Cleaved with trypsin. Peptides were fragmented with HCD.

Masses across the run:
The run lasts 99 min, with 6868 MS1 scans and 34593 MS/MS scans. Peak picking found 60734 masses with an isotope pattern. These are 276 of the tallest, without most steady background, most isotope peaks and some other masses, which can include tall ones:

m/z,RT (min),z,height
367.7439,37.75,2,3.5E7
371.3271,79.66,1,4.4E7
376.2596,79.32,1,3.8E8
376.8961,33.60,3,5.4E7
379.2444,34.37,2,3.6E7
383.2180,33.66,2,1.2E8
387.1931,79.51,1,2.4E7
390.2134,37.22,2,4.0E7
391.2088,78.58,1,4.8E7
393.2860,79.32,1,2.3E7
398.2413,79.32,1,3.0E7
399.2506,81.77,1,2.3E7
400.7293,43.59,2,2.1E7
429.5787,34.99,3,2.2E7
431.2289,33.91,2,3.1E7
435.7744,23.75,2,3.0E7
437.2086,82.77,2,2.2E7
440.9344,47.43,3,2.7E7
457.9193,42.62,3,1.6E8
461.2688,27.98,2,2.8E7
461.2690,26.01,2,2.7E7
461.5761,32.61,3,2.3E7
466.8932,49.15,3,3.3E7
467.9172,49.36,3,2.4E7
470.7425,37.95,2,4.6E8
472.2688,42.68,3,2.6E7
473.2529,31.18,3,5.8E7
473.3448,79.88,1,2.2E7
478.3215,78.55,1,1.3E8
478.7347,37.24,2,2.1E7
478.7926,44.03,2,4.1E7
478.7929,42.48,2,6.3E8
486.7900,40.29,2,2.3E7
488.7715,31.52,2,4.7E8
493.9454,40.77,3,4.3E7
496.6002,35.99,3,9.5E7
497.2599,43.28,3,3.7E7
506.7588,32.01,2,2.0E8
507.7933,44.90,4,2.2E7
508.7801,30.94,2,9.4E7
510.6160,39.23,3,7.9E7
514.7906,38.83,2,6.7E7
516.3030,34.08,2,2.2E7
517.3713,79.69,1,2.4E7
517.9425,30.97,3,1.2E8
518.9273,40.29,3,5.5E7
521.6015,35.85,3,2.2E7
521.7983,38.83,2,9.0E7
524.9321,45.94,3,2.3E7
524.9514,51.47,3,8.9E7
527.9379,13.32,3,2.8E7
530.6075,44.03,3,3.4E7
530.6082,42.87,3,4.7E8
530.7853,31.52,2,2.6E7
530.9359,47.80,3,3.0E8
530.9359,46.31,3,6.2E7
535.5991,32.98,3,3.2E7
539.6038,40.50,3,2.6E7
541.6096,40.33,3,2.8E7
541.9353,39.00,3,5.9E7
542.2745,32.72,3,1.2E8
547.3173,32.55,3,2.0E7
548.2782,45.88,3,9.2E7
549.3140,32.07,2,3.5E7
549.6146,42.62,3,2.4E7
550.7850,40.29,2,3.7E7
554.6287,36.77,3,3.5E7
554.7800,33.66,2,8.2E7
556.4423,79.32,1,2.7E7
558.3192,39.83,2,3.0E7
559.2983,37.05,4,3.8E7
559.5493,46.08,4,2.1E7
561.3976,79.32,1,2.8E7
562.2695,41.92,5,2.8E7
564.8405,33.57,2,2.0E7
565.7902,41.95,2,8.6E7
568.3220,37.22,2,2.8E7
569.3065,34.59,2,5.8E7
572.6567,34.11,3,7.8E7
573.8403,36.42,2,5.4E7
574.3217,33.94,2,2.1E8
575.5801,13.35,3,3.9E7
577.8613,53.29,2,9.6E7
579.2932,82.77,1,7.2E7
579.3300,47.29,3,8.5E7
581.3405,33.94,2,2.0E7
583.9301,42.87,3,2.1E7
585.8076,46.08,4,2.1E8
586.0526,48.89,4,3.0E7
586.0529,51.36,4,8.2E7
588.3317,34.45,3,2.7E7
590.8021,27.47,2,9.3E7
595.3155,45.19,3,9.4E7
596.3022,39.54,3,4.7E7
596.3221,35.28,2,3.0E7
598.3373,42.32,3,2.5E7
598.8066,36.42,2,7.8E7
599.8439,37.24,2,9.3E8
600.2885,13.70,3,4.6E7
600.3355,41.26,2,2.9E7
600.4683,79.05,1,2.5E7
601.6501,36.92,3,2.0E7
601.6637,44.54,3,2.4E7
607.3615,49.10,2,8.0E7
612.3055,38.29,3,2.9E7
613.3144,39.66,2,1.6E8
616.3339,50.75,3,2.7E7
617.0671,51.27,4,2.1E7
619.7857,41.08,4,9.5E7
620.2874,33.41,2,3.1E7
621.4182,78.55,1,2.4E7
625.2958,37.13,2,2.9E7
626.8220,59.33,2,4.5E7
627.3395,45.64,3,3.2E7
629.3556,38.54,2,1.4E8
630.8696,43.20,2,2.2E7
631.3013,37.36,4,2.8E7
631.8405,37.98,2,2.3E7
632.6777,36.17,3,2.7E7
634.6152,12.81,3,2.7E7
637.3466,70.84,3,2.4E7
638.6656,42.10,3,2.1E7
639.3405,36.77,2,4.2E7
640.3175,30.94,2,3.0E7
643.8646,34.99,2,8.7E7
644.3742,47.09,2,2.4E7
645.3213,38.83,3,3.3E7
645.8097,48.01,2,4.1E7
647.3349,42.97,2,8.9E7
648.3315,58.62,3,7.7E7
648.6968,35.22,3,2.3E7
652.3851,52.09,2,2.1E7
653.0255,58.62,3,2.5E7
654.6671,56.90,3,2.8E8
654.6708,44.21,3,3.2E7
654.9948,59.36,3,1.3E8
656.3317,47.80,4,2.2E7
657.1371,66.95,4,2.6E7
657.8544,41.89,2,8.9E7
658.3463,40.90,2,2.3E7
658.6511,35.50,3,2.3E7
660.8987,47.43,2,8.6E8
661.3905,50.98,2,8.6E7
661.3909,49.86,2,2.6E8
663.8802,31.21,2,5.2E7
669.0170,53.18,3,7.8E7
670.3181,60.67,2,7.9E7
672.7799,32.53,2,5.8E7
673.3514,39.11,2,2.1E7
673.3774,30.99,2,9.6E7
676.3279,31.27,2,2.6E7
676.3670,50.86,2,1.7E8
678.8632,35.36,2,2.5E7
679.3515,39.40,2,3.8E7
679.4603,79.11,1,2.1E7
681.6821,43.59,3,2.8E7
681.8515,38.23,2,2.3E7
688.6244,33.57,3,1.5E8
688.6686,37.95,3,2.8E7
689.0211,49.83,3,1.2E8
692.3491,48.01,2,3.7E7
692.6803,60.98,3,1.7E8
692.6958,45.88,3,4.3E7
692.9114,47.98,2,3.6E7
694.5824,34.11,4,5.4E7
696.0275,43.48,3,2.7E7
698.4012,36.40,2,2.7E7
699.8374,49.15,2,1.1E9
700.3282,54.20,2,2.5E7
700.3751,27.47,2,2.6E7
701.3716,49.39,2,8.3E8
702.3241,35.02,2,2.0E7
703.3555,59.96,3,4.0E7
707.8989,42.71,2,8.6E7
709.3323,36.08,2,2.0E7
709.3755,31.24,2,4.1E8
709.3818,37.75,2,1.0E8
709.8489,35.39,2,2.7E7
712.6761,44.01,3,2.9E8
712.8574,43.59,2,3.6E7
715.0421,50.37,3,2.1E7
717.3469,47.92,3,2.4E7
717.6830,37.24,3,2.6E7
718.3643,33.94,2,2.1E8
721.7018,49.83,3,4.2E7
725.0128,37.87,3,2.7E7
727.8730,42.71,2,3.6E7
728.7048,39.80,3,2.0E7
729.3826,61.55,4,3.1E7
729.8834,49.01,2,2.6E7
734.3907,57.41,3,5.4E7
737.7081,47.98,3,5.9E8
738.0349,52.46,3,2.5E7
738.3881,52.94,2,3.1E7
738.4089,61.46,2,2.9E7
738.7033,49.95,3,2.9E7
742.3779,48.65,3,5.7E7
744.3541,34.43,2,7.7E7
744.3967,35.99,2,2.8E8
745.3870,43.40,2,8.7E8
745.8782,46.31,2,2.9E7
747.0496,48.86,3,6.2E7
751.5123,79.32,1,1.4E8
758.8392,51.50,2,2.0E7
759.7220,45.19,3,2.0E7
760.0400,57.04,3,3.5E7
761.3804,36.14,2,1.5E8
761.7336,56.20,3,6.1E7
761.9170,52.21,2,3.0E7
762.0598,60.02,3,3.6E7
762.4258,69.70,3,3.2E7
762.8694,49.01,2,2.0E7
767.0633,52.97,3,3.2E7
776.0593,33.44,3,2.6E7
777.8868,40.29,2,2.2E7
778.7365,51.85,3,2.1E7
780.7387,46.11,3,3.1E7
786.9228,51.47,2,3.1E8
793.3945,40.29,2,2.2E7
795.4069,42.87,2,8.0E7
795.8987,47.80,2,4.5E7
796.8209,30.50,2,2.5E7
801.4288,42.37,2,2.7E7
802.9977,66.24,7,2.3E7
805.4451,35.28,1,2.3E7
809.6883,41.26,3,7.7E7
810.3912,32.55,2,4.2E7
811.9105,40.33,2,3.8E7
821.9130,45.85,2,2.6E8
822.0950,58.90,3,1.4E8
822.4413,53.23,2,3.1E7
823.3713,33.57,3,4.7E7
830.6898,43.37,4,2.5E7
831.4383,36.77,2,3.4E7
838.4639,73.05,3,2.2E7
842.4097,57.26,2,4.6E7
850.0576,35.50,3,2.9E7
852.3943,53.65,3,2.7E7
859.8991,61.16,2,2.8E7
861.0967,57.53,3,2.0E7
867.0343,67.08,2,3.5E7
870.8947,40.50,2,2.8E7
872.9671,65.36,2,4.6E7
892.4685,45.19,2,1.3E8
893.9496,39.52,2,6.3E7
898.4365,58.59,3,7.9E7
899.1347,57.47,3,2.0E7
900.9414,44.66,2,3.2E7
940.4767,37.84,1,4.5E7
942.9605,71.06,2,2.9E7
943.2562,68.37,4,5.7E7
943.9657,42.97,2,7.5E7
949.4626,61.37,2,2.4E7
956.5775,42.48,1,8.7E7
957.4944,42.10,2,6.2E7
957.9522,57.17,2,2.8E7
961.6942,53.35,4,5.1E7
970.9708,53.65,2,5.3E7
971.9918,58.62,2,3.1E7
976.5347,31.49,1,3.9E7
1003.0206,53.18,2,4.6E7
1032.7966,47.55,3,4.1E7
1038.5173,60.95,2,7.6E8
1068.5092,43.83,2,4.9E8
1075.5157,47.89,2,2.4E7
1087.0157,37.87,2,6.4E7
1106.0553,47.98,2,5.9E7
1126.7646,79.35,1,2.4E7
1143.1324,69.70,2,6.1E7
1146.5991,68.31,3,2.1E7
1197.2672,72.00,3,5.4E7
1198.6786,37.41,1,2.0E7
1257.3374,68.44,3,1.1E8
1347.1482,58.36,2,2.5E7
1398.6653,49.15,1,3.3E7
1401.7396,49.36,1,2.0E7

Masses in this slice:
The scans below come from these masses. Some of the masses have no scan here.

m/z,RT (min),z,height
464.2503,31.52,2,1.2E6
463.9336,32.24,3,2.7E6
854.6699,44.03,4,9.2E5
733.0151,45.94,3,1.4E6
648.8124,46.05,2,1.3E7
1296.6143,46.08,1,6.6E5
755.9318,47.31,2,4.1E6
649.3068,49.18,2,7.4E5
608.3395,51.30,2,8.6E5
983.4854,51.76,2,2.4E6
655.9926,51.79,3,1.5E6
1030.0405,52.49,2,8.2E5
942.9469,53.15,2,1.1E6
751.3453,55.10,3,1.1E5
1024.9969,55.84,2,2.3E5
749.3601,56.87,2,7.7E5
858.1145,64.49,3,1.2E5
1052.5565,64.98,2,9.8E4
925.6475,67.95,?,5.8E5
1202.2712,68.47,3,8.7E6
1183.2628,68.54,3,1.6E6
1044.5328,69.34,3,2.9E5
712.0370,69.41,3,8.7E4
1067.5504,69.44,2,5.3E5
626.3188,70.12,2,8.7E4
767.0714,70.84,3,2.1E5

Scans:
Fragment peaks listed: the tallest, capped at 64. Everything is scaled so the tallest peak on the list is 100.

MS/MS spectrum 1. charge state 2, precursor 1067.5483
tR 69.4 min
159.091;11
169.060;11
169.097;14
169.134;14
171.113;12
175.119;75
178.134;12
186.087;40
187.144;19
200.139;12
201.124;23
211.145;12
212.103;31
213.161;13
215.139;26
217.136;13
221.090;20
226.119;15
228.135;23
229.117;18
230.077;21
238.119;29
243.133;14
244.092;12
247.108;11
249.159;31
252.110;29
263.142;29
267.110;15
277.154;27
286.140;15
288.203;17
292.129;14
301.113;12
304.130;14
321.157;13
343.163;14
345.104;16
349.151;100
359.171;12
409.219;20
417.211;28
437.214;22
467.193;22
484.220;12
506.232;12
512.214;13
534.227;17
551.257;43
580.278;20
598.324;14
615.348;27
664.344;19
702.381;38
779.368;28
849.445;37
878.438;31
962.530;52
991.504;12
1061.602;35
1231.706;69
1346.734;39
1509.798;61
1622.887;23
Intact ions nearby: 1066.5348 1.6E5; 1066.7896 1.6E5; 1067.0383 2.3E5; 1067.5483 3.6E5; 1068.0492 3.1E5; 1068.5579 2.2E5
Best hit: YGQYLYDGLVLFSPTIER
Probability correct: 99%
Close rivals: nothing close
Labelled peaks: 175.12 -> y1; 221.09 -> b2; 286.14 -> internal DGL; 321.16 -> a3; 349.15 -> b3; 484.22 -> a4; 512.21 -> b4; 598.32 -> y5-NH3; 615.35 -> y5; 702.38 -> y6; 849.45 -> y7; 962.53 -> y8; 1061.60 -> y9; 1231.71 -> y11; 1346.73 -> y12; 1509.80 -> y13; 1622.89 -> y14

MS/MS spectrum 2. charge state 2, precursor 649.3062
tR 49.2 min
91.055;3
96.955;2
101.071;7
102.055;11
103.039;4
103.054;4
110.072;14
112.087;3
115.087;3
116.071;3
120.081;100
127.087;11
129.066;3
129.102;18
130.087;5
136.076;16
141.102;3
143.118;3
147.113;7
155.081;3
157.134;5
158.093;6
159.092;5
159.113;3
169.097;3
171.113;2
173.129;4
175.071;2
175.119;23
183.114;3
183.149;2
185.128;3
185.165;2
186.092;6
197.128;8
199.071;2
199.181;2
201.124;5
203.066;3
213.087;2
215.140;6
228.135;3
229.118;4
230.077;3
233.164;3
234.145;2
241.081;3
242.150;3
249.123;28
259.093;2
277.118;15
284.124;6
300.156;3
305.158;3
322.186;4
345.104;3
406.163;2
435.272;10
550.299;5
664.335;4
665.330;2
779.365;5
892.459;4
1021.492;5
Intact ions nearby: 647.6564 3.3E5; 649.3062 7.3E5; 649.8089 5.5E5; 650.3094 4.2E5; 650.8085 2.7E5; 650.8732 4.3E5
Best hit: FEELN[Deamidated]NDLFR
Probability correct: 55%
Close rivals: FEELNN[Deamidated]DLFR (40%)
The peaks do not settle the modification site.
Labelled peaks (best match): 102.06 -> immonium E; 112.09 -> immonium R-NH3; 120.08 -> immonium F; 158.09 -> y1-NH3; 175.12 -> y1; 201.12 -> internal LN[Deamidated]-CO; 229.12 -> internal LN[Deamidated]; 230.08 -> internal N[Deamidated]N; 241.08 -> internal EE-H2O; 249.12 -> a2; 259.09 -> internal EE; 277.12 -> b2; 305.16 -> y2-NH3; 322.19 -> y2; 345.10 -> internal N[Deamidated]ND; 406.16 -> b3; 435.27 -> y3; 550.30 -> y4; 664.34 -> y5; 779.37 -> y6; 892.46 -> y7; 1021.49 -> y8

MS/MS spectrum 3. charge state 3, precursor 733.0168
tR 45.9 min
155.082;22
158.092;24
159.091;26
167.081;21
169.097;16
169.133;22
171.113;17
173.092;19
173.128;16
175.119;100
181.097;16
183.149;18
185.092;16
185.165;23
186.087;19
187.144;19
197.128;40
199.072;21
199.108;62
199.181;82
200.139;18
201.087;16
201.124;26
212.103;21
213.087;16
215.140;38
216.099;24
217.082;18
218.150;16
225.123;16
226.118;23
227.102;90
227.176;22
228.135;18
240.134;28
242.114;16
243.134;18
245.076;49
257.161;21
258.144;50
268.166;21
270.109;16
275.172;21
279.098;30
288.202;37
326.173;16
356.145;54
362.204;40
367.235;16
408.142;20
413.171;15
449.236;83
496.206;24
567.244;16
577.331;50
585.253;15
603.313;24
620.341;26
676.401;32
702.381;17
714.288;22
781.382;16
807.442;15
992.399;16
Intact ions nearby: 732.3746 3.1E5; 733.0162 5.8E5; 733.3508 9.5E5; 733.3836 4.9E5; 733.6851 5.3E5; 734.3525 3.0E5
Best hit: no confident match

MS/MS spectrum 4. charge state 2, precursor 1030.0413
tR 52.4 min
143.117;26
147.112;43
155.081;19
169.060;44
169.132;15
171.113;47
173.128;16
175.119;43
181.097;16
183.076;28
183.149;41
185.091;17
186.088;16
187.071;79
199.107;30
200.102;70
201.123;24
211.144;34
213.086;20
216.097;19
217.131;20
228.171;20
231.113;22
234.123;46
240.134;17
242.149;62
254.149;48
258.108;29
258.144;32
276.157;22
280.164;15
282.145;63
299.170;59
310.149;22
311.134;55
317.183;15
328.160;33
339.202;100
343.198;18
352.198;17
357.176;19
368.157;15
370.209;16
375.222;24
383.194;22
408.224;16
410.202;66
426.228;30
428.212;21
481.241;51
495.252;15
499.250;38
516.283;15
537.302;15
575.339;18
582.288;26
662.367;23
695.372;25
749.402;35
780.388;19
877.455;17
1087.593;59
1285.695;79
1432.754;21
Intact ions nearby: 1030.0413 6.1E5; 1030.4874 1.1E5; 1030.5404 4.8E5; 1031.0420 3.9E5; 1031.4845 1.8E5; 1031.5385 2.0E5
Best hit: EGLQAQFPTPLQSSSIVEK
Probability correct: 99%
Close rivals: nothing close
Labelled peaks: 147.11 -> y1; 169.06 -> b2-H2O; 187.07 -> b2; 258.14 -> y2-H2O; 276.16 -> y2; 282.15 -> b3-H2O; 299.17 -> internal GLQ; 328.16 -> internal QAQ; 339.20 -> internal PLQ; 370.21 -> internal GLQA; 375.22 -> y3; 410.20 -> b4-H2O; 428.21 -> b4; 481.24 -> b5-H2O; 499.25 -> b5; 537.30 -> internal PTPLQ; 575.34 -> y5; 662.37 -> y6; 749.40 -> y7; 877.46 -> y8; 1087.59 -> y10; 1285.70 -> y12; 1432.75 -> y13

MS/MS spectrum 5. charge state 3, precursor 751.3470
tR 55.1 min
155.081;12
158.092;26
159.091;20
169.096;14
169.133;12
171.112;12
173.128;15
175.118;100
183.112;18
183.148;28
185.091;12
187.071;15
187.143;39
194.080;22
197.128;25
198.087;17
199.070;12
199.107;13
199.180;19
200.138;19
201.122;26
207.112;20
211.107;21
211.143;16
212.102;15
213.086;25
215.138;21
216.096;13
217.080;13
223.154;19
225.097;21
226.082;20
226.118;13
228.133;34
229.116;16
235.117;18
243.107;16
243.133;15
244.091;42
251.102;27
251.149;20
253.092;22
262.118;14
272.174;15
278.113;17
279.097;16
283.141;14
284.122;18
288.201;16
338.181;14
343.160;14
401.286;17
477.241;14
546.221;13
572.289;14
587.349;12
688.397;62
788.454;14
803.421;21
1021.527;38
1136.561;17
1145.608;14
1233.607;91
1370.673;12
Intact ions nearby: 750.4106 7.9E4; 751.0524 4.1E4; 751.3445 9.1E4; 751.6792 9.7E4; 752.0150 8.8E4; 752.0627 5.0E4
Best hit: VQDYNFDHPDAFDTGELLR
Probability correct: 99%
Close rivals: nothing close
Labelled peaks: 158.09 -> y1-NH3; 175.12 -> y1; 200.14 -> a2; 211.11 -> b2-NH3; 228.13 -> b2; 284.12 -> internal PDA; 288.20 -> y2; 343.16 -> b3; 401.29 -> y3; 546.22 -> internal PDAFD; 587.35 -> y5; 688.40 -> y6; 803.42 -> y7; 1021.53 -> y9; 1136.56 -> y10; 1233.61 -> y11; 1370.67 -> y12

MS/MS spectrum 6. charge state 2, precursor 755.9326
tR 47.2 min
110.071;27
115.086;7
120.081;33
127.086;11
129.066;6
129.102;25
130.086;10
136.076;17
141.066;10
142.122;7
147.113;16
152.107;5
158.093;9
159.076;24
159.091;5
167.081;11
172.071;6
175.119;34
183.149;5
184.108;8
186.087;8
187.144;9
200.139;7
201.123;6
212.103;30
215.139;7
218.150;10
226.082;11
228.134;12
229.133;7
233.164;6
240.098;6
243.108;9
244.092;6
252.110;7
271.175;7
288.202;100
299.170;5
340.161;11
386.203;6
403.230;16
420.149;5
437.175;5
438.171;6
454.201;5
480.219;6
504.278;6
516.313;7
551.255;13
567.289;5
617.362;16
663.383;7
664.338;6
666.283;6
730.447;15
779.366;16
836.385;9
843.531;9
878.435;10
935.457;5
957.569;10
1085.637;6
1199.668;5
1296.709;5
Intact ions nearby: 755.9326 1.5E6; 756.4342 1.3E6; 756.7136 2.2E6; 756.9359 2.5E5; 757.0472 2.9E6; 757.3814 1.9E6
Best hit: LTPNQNLILTDIR
Probability correct: 75%
Close rivals: LTPNQNIILTDIR (25%)
The sequence fits with Ile and with Leu.
Labelled peaks (best match): 158.09 -> y1-NH3; 175.12 -> y1; 187.14 -> a2; 215.14 -> b2; 271.18 -> y2-NH3; 288.20 -> y2; 340.16 -> internal PNQ; 386.20 -> y3-NH3; 403.23 -> y3; 454.20 -> internal PNQN; 504.28 -> y4; 567.29 -> internal PNQNL; 617.36 -> y5; 730.45 -> y6; 843.53 -> y7; 957.57 -> y8; 1085.64 -> y9; 1199.67 -> y10; 1296.71 -> y11

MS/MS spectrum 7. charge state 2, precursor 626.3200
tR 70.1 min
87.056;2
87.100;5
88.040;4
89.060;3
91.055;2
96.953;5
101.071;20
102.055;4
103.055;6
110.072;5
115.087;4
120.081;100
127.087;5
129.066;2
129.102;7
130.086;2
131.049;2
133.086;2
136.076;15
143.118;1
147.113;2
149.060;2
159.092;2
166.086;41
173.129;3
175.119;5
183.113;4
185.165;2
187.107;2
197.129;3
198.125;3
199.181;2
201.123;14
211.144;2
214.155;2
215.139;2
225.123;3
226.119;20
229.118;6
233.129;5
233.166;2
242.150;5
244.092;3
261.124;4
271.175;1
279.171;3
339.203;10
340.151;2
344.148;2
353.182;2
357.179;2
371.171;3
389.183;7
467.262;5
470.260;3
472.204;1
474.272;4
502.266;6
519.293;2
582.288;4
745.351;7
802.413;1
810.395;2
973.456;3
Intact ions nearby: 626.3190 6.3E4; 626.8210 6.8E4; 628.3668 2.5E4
Best hit: YPQLQDLDIF
Probability correct: 45%
Close rivals: YPQLQDLDLF (45%)
The sequence fits with Ile and with Leu.
Labelled peaks (best match): 88.04 -> immonium D; 101.07 -> immonium Q; 120.08 -> immonium F; 136.08 -> immonium Y; 166.09 -> y1; 198.13 -> internal PQ-CO; 201.12 -> internal DL-CO; 214.16 -> internal QL-CO; 226.12 -> internal PQ; 229.12 -> internal DL; 233.13 -> a2; 242.15 -> internal QL; 244.09 -> internal QD; 261.12 -> b2; 279.17 -> y2; 339.20 -> internal PQL; 344.15 -> internal DLD; 357.18 -> internal LQD; 371.17 -> b3-H2O; 389.18 -> b3; 467.26 -> internal PQLQ; 470.26 -> internal LQDL; 472.20 -> internal QDLD; 474.27 -> a4; 502.27 -> b4; 582.29 -> internal PQLQD; 745.35 -> b6; 973.46 -> b8

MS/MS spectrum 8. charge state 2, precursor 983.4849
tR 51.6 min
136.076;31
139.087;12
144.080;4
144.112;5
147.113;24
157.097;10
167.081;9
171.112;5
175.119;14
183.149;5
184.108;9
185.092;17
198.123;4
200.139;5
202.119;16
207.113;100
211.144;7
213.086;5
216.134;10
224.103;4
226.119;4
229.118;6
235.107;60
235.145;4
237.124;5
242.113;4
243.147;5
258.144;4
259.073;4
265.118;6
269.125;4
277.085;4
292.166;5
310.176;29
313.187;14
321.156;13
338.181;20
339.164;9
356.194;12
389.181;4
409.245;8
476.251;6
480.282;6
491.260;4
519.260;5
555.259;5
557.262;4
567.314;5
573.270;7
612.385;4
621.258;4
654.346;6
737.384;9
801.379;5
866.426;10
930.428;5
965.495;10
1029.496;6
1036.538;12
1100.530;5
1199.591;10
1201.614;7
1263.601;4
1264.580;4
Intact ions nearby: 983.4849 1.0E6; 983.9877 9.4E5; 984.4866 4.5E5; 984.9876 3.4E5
Best hit: SFLPSK[Carbamyl]YAVEM[Oxidation]SSAVYK
Probability correct: 85%
Close rivals: none of these (15%)
Labelled peaks: 136.08 -> immonium Y; 147.11 -> y1; 157.10 -> internal PS-CO; 167.08 -> internal PS-H2O; 171.11 -> internal AV; 183.15 -> internal LP-CO; 185.09 -> internal PS; 207.11 -> a2; 211.14 -> internal LP; 229.12 -> internal VE; 235.11 -> b2; 258.14 -> internal SAV; 259.07 -> internal EM[Oxidation]-H2O; 277.09 -> internal EM[Oxidation]; 292.17 -> y2-H2O; 310.18 -> y2; 338.18 -> internal PSK[Carbamyl]-H2O; 356.19 -> internal PSK[Carbamyl]; 409.25 -> y3; 480.28 -> y4; 519.26 -> internal PSK[Carbamyl]Y; 567.31 -> y5; 654.35 -> y6; 737.38 -> y7-CH4SO; 801.38 -> y7; 866.43 -> y8-CH4SO; 930.43 -> y8; 965.50 -> y9-CH4SO; 1029.50 -> y9; 1036.54 -> b9; 1100.53 -> y10; 1199.59 -> y11-CH4SO; 1263.60 -> y11

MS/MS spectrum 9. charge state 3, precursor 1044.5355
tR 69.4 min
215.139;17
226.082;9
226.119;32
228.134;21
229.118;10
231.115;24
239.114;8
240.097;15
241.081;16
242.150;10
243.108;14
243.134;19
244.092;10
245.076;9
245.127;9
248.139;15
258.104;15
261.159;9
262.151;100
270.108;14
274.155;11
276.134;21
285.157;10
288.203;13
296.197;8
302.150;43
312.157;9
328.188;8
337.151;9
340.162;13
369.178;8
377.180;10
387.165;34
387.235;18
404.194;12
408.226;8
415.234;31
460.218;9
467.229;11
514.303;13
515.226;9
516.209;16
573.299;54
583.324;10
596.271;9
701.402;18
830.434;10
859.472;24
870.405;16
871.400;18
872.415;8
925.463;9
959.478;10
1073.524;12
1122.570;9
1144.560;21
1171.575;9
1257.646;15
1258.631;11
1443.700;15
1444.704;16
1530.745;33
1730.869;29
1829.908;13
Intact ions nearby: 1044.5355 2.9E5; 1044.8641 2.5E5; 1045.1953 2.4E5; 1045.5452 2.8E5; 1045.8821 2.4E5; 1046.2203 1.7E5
Best hit: QFQEQNLPGFLVSLSGELANEEKPVDSR
Probability correct: 90%
Close rivals: nothing close
Labelled peaks: 215.14 -> internal EL-CO; 226.08 -> internal NE-H2O; 228.13 -> internal NL; 243.11 -> internal QN; 243.13 -> internal EL; 244.09 -> internal NE; 245.13 -> y2-NH3; 248.14 -> a2; 261.16 -> internal FL; 262.15 -> y2; 276.13 -> b2; 302.15 -> internal PGF; 312.16 -> internal PVD; 377.18 -> y3; 387.17 -> b3-NH3; 404.19 -> b3; 415.23 -> internal LPGF; 514.30 -> internal PGFLV; 515.23 -> b4-H2O; 516.21 -> b4-NH3; 573.30 -> y5; 701.40 -> y6; 830.43 -> y7; 870.41 -> b7-H2O; 871.40 -> b7-NH3; 959.48 -> y8; 1073.52 -> y9; 1122.57 -> y21^2; 1144.56 -> y10; 1171.58 -> b10-H2O; 1257.65 -> y11; 1443.70 -> y13; 1444.70 -> y13 iso1; 1530.75 -> y14; 1730.87 -> y16; 1829.91 -> y17

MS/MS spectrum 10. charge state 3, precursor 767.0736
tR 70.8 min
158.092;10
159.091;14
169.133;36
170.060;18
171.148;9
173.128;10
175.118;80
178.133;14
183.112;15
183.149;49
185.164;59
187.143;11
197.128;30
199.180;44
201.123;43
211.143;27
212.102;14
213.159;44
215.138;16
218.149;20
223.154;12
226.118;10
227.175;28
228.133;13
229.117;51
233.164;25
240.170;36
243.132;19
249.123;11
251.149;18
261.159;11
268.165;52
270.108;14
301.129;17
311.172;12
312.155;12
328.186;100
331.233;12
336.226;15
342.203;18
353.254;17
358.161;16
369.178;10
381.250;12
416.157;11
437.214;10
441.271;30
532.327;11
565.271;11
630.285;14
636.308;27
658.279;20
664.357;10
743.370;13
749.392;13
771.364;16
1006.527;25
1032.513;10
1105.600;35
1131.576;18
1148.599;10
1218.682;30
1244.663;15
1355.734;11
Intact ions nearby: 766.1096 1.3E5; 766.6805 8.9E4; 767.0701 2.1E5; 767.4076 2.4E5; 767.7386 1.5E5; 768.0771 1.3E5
Best hit: none found

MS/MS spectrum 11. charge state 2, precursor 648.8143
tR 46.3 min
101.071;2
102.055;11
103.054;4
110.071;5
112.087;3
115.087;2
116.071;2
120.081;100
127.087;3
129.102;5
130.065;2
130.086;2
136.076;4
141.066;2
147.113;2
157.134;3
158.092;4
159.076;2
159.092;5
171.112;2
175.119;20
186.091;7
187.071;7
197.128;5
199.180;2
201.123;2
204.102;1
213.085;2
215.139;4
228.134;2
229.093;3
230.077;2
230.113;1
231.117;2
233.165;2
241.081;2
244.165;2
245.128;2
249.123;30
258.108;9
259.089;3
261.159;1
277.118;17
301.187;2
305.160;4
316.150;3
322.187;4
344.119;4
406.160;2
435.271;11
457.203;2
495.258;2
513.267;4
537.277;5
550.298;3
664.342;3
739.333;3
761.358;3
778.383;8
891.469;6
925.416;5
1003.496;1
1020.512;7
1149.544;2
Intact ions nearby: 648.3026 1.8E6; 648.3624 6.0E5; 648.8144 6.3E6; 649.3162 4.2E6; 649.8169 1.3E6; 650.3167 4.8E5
Best hit: FEELNNDLFR
Probability correct: 99%
Close rivals: nothing close
Labelled peaks: 102.06 -> immonium E; 112.09 -> immonium R-NH3; 120.08 -> immonium F; 158.09 -> y1-NH3; 175.12 -> y1; 228.13 -> internal LN; 229.09 -> internal NN; 230.08 -> internal ND; 233.17 -> internal LF-CO; 249.12 -> a2; 261.16 -> internal LF; 277.12 -> b2; 305.16 -> y2-NH3; 322.19 -> y2; 344.12 -> internal NND; 406.16 -> b3; 435.27 -> y3; 457.20 -> internal LNND; 550.30 -> y4; 664.34 -> y5; 761.36 -> y6-NH3; 778.38 -> y6; 891.47 -> y7; 1020.51 -> y8; 1149.54 -> y9
Likely interfering peptide: ADAIWSDFSQR, charge 2, m/z 648.30; its peaks: 187.07 -> b2; 258.11 -> b3; 537.28 -> y4; 739.33 -> y6; 925.42 -> y7

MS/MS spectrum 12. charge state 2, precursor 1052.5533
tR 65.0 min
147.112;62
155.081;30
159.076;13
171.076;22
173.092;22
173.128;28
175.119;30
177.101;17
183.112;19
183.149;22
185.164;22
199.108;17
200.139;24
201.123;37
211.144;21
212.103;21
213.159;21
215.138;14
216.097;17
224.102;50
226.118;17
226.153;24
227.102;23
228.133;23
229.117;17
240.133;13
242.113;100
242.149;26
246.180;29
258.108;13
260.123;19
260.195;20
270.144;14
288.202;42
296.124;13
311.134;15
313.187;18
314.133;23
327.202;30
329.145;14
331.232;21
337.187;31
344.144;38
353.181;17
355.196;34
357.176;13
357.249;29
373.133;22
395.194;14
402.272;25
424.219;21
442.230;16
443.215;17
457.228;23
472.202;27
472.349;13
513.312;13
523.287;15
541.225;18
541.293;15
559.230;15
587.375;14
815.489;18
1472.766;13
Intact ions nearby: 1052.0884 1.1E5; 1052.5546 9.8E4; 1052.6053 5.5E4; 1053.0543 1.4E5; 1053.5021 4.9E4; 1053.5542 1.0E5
Best hit: ATSLSTASVDDAAVIDDLIVK
Probability correct: 90%
Close rivals: nothing close
Labelled peaks: 147.11 -> y1; 155.08 -> b2-H2O; 173.09 -> b2; 242.11 -> b3-H2O; 242.15 -> internal AAV; 246.18 -> y2; 258.11 -> internal DAA; 260.12 -> b3; 344.14 -> internal IDD; 355.20 -> b4-H2O; 357.18 -> internal DAAV; 373.13 -> internal DDAA; 442.23 -> b5-H2O; 443.22 -> internal VIDD; 457.23 -> internal IDDL; 472.35 -> y4; 587.38 -> y5; 815.49 -> y7

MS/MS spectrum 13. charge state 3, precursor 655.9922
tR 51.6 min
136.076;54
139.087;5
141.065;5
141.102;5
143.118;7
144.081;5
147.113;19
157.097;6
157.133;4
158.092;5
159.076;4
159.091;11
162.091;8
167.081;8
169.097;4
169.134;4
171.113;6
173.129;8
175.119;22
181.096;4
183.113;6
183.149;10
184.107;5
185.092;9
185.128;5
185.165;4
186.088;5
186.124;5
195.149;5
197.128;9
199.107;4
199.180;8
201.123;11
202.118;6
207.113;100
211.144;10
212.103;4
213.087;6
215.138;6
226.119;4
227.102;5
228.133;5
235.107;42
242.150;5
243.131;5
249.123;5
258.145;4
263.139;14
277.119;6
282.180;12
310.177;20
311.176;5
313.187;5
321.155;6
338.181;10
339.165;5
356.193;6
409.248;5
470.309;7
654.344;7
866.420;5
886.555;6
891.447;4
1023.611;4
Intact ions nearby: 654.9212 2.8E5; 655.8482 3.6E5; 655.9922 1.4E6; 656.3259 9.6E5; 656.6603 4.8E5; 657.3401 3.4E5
Best hit: SFLPSK[Carbamyl]YAVEM[Oxidation]SSAVYK
Probability correct: 25%
Close rivals: none of these (75%)
Labelled peaks: 136.08 -> immonium Y; 141.07 -> internal SA-H2O; 143.12 -> internal AV-CO; 147.11 -> y1; 157.10 -> internal PS-CO; 159.08 -> internal SA; 167.08 -> internal PS-H2O; 171.11 -> internal AV; 183.15 -> internal LP-CO; 185.09 -> internal PS; 207.11 -> a2; 211.14 -> internal LP; 235.11 -> b2; 258.15 -> internal SAV; 263.14 -> internal VY; 310.18 -> y2; 338.18 -> internal PSK[Carbamyl]-H2O; 356.19 -> internal PSK[Carbamyl]; 409.25 -> y3; 654.34 -> y6; 866.42 -> y15^2

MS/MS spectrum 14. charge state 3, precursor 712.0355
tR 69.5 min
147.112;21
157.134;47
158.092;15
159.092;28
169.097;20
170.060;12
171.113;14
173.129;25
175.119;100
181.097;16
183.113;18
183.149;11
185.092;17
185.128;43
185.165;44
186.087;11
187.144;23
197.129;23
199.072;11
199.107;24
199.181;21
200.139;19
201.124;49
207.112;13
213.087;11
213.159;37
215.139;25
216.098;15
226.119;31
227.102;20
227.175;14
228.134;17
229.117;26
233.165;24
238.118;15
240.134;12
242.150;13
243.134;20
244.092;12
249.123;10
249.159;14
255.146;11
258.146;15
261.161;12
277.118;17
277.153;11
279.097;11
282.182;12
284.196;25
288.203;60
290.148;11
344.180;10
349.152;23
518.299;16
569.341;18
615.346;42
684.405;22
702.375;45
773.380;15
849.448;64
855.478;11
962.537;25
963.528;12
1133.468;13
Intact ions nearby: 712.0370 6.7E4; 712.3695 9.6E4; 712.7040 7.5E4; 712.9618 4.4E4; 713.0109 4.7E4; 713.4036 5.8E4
Same neutral mass as scan 1, at another charge and at about the same time. The peaks in common include scan 1's b3, y1, y5, y6, y7 and y8.
Best hit: YGQYLYDGLVLFSPTIER
Probability correct: 90%
Close rivals: nothing close
Labelled peaks: 158.09 -> y1-NH3; 175.12 -> y1; 344.18 -> internal TIE; 349.15 -> b3; 518.30 -> y4; 615.35 -> y5; 702.38 -> y6; 849.45 -> y7; 962.54 -> y8

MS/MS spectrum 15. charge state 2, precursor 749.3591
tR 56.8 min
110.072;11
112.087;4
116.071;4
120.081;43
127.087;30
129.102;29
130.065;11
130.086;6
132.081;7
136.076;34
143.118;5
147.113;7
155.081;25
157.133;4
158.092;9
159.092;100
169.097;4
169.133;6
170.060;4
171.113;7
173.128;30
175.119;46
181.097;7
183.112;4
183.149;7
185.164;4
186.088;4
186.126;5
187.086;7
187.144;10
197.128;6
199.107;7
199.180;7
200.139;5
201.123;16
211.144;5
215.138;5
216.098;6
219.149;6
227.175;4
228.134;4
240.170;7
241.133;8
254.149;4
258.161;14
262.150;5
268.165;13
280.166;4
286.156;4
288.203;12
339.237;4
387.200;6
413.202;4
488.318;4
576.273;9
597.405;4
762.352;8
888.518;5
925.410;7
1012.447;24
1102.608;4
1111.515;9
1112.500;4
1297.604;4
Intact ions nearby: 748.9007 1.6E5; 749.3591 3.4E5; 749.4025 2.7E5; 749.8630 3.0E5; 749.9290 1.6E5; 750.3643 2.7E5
Best hit: SIWVSYWSQADR
Probability correct: 99%
Close rivals: nothing close
Labelled peaks: 112.09 -> immonium R-NH3; 136.08 -> immonium Y; 158.09 -> y1-NH3; 159.09 -> immonium W; 173.13 -> a2; 175.12 -> y1; 183.11 -> b2-H2O; 201.12 -> b2; 216.10 -> internal SQ; 258.16 -> internal WV-CO; 286.16 -> internal WV; 387.20 -> b3; 576.27 -> y5; 762.35 -> y6; 925.41 -> y7; 1012.45 -> y8; 1111.52 -> y9; 1297.60 -> y10

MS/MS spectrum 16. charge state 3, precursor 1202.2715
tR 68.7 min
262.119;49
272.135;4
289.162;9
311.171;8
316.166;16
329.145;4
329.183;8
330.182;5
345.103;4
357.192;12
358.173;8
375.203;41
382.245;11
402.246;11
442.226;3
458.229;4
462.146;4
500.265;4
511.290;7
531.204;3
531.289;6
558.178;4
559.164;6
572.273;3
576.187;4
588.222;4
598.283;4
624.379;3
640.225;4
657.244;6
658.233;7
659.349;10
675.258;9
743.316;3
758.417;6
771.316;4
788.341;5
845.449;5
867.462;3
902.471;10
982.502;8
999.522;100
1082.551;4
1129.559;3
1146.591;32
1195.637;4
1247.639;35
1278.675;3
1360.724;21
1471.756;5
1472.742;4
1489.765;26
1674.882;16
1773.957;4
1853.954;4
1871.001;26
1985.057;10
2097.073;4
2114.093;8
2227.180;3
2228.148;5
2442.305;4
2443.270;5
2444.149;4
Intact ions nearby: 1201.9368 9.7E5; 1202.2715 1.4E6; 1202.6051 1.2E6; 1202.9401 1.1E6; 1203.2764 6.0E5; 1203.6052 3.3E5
Best hit: NFLSGSDDNVISQIENPVK[Carboxymethyl]ELTFPGSVQEINR
Probability correct: 35%
Close rivals: none of these (65%)
Labelled peaks: 262.12 -> b2; 272.14 -> y2-NH3; 289.16 -> y2; 311.17 -> internal NPV; 329.15 -> internal DNV; 329.18 -> internal ISQ; 345.10 -> internal DDN; 357.19 -> b3-H2O; 358.17 -> b3-NH3; 375.20 -> b3; 402.25 -> y3; 458.23 -> internal SQIE; 500.27 -> y9^2; 531.29 -> y4; 598.28 -> internal PGSVQE; 659.35 -> y5; 758.42 -> y6; 845.45 -> y7; 902.47 -> y8; 982.50 -> y9-NH3; 999.52 -> y9; 1129.56 -> y10-NH3; 1146.59 -> y10; 1247.64 -> y11; 1278.68 -> y22^2; 1360.72 -> y12; 1471.76 -> y13-H2O; 1472.74 -> y13-NH3; 1489.77 -> y13; 2097.07 -> y18-H2O; 2228.15 -> y19; 2443.27 -> y21

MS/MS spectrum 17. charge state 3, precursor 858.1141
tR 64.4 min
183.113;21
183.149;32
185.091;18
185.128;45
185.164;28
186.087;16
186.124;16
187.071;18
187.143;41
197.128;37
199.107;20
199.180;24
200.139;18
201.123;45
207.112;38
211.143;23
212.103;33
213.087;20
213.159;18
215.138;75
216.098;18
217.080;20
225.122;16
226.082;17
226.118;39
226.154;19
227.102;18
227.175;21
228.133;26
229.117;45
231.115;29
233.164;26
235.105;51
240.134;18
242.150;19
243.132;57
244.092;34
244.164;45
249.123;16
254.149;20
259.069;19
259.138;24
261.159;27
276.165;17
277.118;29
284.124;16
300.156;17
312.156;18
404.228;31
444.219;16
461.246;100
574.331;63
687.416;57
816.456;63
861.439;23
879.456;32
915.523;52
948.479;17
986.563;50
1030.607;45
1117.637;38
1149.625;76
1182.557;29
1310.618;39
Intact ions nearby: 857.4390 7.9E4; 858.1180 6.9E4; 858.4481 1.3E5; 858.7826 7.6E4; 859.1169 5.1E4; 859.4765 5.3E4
Best hit: ELLEHSGLSTDQIYAVELIGGATR
Probability correct: 99%
Close rivals: nothing close
Labelled peaks: 183.11 -> internal LS-H2O; 186.09 -> internal GGA; 199.18 -> internal LL-CO; 201.12 -> internal LS; 207.11 -> internal YA-CO; 215.14 -> a2; 216.10 -> internal DQ-CO; 217.08 -> internal TD; 225.12 -> b2-H2O; 227.18 -> internal LL; 228.13 -> internal IGG; 229.12 -> internal VE; 235.11 -> internal YA; 242.15 -> internal QI; 243.13 -> b2; 244.09 -> internal DQ; 259.14 -> y2-NH3; 276.17 -> y2; 300.16 -> internal AVE; 404.23 -> y4; 444.22 -> y5-NH3; 461.25 -> y5; 574.33 -> y6; 687.42 -> y7; 816.46 -> y8; 861.44 -> b8-H2O; 879.46 -> b8; 915.52 -> y9; 948.48 -> b9-H2O; 986.56 -> y10; 1149.63 -> y11; 1182.56 -> b11; 1310.62 -> b12

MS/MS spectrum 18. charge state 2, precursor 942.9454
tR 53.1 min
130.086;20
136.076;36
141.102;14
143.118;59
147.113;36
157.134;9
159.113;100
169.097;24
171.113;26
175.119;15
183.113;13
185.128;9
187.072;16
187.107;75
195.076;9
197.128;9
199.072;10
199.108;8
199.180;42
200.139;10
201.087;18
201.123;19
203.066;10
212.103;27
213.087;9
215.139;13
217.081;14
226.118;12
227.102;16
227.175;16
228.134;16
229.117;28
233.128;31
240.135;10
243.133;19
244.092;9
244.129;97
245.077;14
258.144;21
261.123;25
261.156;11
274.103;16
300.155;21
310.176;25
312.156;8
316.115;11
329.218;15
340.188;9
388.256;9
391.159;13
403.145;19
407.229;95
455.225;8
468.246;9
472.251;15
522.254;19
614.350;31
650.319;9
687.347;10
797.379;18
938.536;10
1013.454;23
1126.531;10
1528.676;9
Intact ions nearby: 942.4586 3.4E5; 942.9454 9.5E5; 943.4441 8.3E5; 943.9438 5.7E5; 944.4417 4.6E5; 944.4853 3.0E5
Best hit: SVGISDAEISEFQDPYK
Probability correct: 99%
Close rivals: nothing close
Labelled peaks: 130.09 -> y1-NH3; 136.08 -> immonium Y; 143.12 -> internal GI-CO; 147.11 -> y1; 159.11 -> a2; 169.10 -> b2-H2O; 171.11 -> internal GI; 183.11 -> internal IS-H2O; 187.07 -> internal DA; 187.11 -> b2; 199.07 -> internal SE-H2O; 201.09 -> internal AE; 201.12 -> internal IS; 203.07 -> internal SD; 213.09 -> internal DP; 215.14 -> internal EI-CO; 217.08 -> internal SE; 226.12 -> b3-H2O; 233.13 -> internal PY-CO; 240.14 -> internal GIS-H2O; 243.13 -> internal EI; 244.09 -> internal QD; 244.13 -> b3; 258.14 -> internal GIS; 261.12 -> internal PY; 274.10 -> internal SDA; 310.18 -> y2; 316.12 -> internal DAE; 391.16 -> internal FQD; 403.15 -> internal SDAE; 407.23 -> y3; 522.25 -> y4; 650.32 -> y5; 797.38 -> y6; 1013.45 -> y8; 1126.53 -> y9; 1528.68 -> y13

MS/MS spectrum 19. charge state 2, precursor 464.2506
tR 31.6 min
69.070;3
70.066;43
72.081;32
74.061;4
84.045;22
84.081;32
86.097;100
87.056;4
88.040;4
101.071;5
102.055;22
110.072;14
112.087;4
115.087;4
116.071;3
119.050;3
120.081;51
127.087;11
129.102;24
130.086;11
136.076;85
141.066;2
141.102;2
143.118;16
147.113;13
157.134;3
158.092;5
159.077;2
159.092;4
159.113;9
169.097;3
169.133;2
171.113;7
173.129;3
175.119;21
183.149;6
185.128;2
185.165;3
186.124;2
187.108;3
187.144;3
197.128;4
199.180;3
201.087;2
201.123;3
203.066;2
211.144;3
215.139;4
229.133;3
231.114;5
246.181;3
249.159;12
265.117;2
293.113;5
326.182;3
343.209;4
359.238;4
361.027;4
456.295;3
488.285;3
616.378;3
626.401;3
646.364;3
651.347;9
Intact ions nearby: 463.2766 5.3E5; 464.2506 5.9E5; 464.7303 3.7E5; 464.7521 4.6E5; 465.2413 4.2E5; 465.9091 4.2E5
Best hit: YLYEIAR
Probability correct: 35%
Close rivals: none of these (65%)
Labelled peaks: 84.05 -> immonium E-H2O; 86.10 -> immonium L/I; 102.06 -> immonium E; 112.09 -> immonium R-NH3; 136.08 -> immonium Y; 158.09 -> y1-NH3; 175.12 -> y1; 229.13 -> y2-NH3; 249.16 -> a2; 326.18 -> y5^2; 359.24 -> y3; 488.29 -> y4; 651.35 -> y5

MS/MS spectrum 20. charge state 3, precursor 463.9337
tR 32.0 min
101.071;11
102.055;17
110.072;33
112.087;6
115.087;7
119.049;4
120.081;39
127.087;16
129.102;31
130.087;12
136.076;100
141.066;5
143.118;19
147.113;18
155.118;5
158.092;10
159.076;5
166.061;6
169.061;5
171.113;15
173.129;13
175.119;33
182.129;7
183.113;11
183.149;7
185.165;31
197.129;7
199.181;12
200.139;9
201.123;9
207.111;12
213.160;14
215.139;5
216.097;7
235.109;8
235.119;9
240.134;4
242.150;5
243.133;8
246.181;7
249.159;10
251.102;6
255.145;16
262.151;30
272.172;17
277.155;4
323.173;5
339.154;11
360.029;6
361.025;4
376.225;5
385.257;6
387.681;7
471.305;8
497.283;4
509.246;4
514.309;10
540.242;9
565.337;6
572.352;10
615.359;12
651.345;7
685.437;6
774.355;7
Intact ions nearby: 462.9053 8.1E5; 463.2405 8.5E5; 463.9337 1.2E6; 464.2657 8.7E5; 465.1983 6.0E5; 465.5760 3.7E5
Best hit: VIYASQITAK[Carbamyl]PR
Probability correct: 45%
Close rivals: VIYASQLTAK[Carbamyl]PR (45%); none of these (10%)
The sequence fits with Ile and with Leu.
Labelled peaks (best match): 101.07 -> immonium Q; 112.09 -> immonium R-NH3; 136.08 -> immonium Y; 158.09 -> y1-NH3; 175.12 -> y1; 185.17 -> a2; 213.16 -> b2; 255.15 -> y2-NH3; 272.17 -> y2; 376.23 -> b3; 497.28 -> y4-NH3; 514.31 -> y4; 615.36 -> y5

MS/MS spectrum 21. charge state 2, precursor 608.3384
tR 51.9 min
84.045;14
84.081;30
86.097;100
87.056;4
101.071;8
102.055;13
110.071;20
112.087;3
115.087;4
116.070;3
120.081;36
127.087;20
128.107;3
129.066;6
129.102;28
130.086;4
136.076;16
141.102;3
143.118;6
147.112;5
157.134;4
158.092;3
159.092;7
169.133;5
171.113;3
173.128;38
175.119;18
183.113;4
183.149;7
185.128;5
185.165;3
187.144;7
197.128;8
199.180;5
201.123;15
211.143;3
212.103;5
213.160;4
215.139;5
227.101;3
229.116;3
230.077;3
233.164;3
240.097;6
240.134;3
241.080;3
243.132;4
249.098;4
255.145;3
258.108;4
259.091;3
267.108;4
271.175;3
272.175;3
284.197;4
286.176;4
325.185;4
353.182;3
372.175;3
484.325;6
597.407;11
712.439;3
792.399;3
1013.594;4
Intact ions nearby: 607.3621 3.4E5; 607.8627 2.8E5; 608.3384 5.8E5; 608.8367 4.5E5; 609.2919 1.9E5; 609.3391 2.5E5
Best hit: IDGGEVLFLPR
Probability correct: 45%
Close rivals: none of these (55%)
Labelled peaks: 84.05 -> immonium E-H2O; 86.10 -> immonium L/I; 102.06 -> immonium E; 112.09 -> immonium R-NH3; 120.08 -> immonium F; 158.09 -> y1-NH3; 175.12 -> y1; 201.12 -> a2; 229.12 -> b2; 230.08 -> internal DGG; 255.15 -> y2-NH3; 272.18 -> y2

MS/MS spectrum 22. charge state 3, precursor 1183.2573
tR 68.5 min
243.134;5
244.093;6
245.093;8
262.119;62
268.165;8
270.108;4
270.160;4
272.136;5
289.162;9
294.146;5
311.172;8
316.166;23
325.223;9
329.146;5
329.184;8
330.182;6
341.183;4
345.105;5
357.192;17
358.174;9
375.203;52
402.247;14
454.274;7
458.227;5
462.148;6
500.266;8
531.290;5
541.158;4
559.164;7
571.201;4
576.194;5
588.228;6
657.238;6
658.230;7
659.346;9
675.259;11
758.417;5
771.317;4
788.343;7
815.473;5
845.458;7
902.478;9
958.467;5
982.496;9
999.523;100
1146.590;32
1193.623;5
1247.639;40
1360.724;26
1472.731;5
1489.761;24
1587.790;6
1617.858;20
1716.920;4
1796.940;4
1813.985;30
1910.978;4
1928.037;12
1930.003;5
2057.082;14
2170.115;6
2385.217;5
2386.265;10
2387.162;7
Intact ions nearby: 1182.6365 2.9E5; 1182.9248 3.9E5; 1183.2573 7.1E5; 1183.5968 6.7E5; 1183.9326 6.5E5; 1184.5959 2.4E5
Best hit: NFLSGSDDNVISQ[Deamidated]IENPVKELTFPGSVQEINR
Probability correct: 70%
Close rivals: NFLSGSDDN[Deamidated]VISQIENPVKELTFPGSVQEINR (20%); none of these (10%)
The peaks do not settle the modification site.
Labelled peaks (best match): 243.13 -> internal Q[Deamidated]I; 244.09 -> internal EN; 245.09 -> b2-NH3; 262.12 -> b2; 272.14 -> y2-NH3; 289.16 -> y2; 311.17 -> internal NPV; 325.22 -> internal PVK; 329.15 -> internal DNV; 330.18 -> y5^2; 341.18 -> internal PGSV; 345.11 -> internal DDN; 357.19 -> b3-H2O; 358.17 -> b3-NH3; 375.20 -> b3; 402.25 -> y3; 500.27 -> y9^2; 531.29 -> y4; 659.35 -> y5; 758.42 -> y6; 845.46 -> y7; 902.48 -> y8; 982.50 -> y9-NH3; 999.52 -> y9; 1146.59 -> y10; 1193.62 -> y21^2; 1247.64 -> y11; 1360.72 -> y12; 1472.73 -> y13-NH3; 1489.76 -> y13; 1617.86 -> y14; 1716.92 -> y15; 1796.94 -> y16-NH3; 1813.99 -> y16; 1910.98 -> y17-NH3; 1928.04 -> y17; 2057.08 -> y18; 2386.27 -> y21

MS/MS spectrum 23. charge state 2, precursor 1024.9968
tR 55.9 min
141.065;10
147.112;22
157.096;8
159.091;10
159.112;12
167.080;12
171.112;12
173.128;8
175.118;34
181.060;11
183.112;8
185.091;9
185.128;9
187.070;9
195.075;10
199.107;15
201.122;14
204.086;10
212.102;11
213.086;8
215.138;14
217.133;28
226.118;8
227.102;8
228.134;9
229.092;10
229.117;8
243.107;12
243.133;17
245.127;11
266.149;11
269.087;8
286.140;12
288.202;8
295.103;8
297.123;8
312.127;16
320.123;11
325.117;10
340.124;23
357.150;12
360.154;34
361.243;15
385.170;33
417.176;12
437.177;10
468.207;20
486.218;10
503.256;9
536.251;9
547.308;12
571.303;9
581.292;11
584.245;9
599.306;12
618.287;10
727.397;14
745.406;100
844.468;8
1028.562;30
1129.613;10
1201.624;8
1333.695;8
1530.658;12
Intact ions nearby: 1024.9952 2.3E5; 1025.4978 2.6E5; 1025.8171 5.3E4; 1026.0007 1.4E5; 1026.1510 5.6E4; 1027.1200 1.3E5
Best hit: AGNNPFDGFTPSVPTGETLK
Probability correct: 99%
Close rivals: nothing close
Labelled peaks: 147.11 -> y1; 243.11 -> b3; 286.14 -> internal TPS; 320.12 -> internal FDG; 340.12 -> b4-NH3; 357.15 -> b4; 360.15 -> internal PFD; 361.24 -> y3; 385.17 -> internal PTGE; 417.18 -> internal PFDG; 437.18 -> b5-NH3; 486.22 -> internal PTGET; 547.31 -> y5; 584.25 -> b6-NH3; 727.40 -> y7-H2O; 745.41 -> y7; 844.47 -> y8; 1028.56 -> y10; 1129.61 -> y11; 1333.70 -> y13

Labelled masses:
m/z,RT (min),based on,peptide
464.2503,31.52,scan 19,YLYEIAR (only a guess)
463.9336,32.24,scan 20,VIYASQITAK[Carbamyl]PR (I or L uncertain)
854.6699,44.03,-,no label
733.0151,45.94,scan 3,no label
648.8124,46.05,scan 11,FEELNNDLFR
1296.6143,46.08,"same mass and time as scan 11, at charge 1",FEELNNDLFR
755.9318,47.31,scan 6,LTPNQNLILTDIR (I or L uncertain)
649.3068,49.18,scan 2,FEELN[Deamidated]NDLFR (site uncertain)
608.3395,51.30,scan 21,IDGGEVLFLPR (only a guess)
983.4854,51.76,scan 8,SFLPSK[Carbamyl]YAVEM[Oxidation]SSAVYK
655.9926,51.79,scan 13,SFLPSK[Carbamyl]YAVEM[Oxidation]SSAVYK (only a guess)
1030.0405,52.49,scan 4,EGLQAQFPTPLQSSSIVEK
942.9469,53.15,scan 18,SVGISDAEISEFQDPYK
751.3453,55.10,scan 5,VQDYNFDHPDAFDTGELLR
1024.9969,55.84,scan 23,AGNNPFDGFTPSVPTGETLK
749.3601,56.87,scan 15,SIWVSYWSQADR
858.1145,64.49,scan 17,ELLEHSGLSTDQIYAVELIGGATR
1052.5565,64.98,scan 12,ATSLSTASVDDAAVIDDLIVK
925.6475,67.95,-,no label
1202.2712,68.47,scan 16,NFLSGSDDNVISQIENPVK[Carboxymethyl]ELTFPGSVQEINR (only a guess)
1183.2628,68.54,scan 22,NFLSGSDDNVISQ[Deamidated]IENPVKELTFPGSVQEINR (site uncertain)
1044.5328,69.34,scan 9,QFQEQNLPGFLVSLSGELANEEKPVDSR
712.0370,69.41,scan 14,YGQYLYDGLVLFSPTIER
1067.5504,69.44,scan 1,YGQYLYDGLVLFSPTIER
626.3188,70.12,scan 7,YPQLQDLDIF (I or L uncertain)
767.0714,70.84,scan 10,no label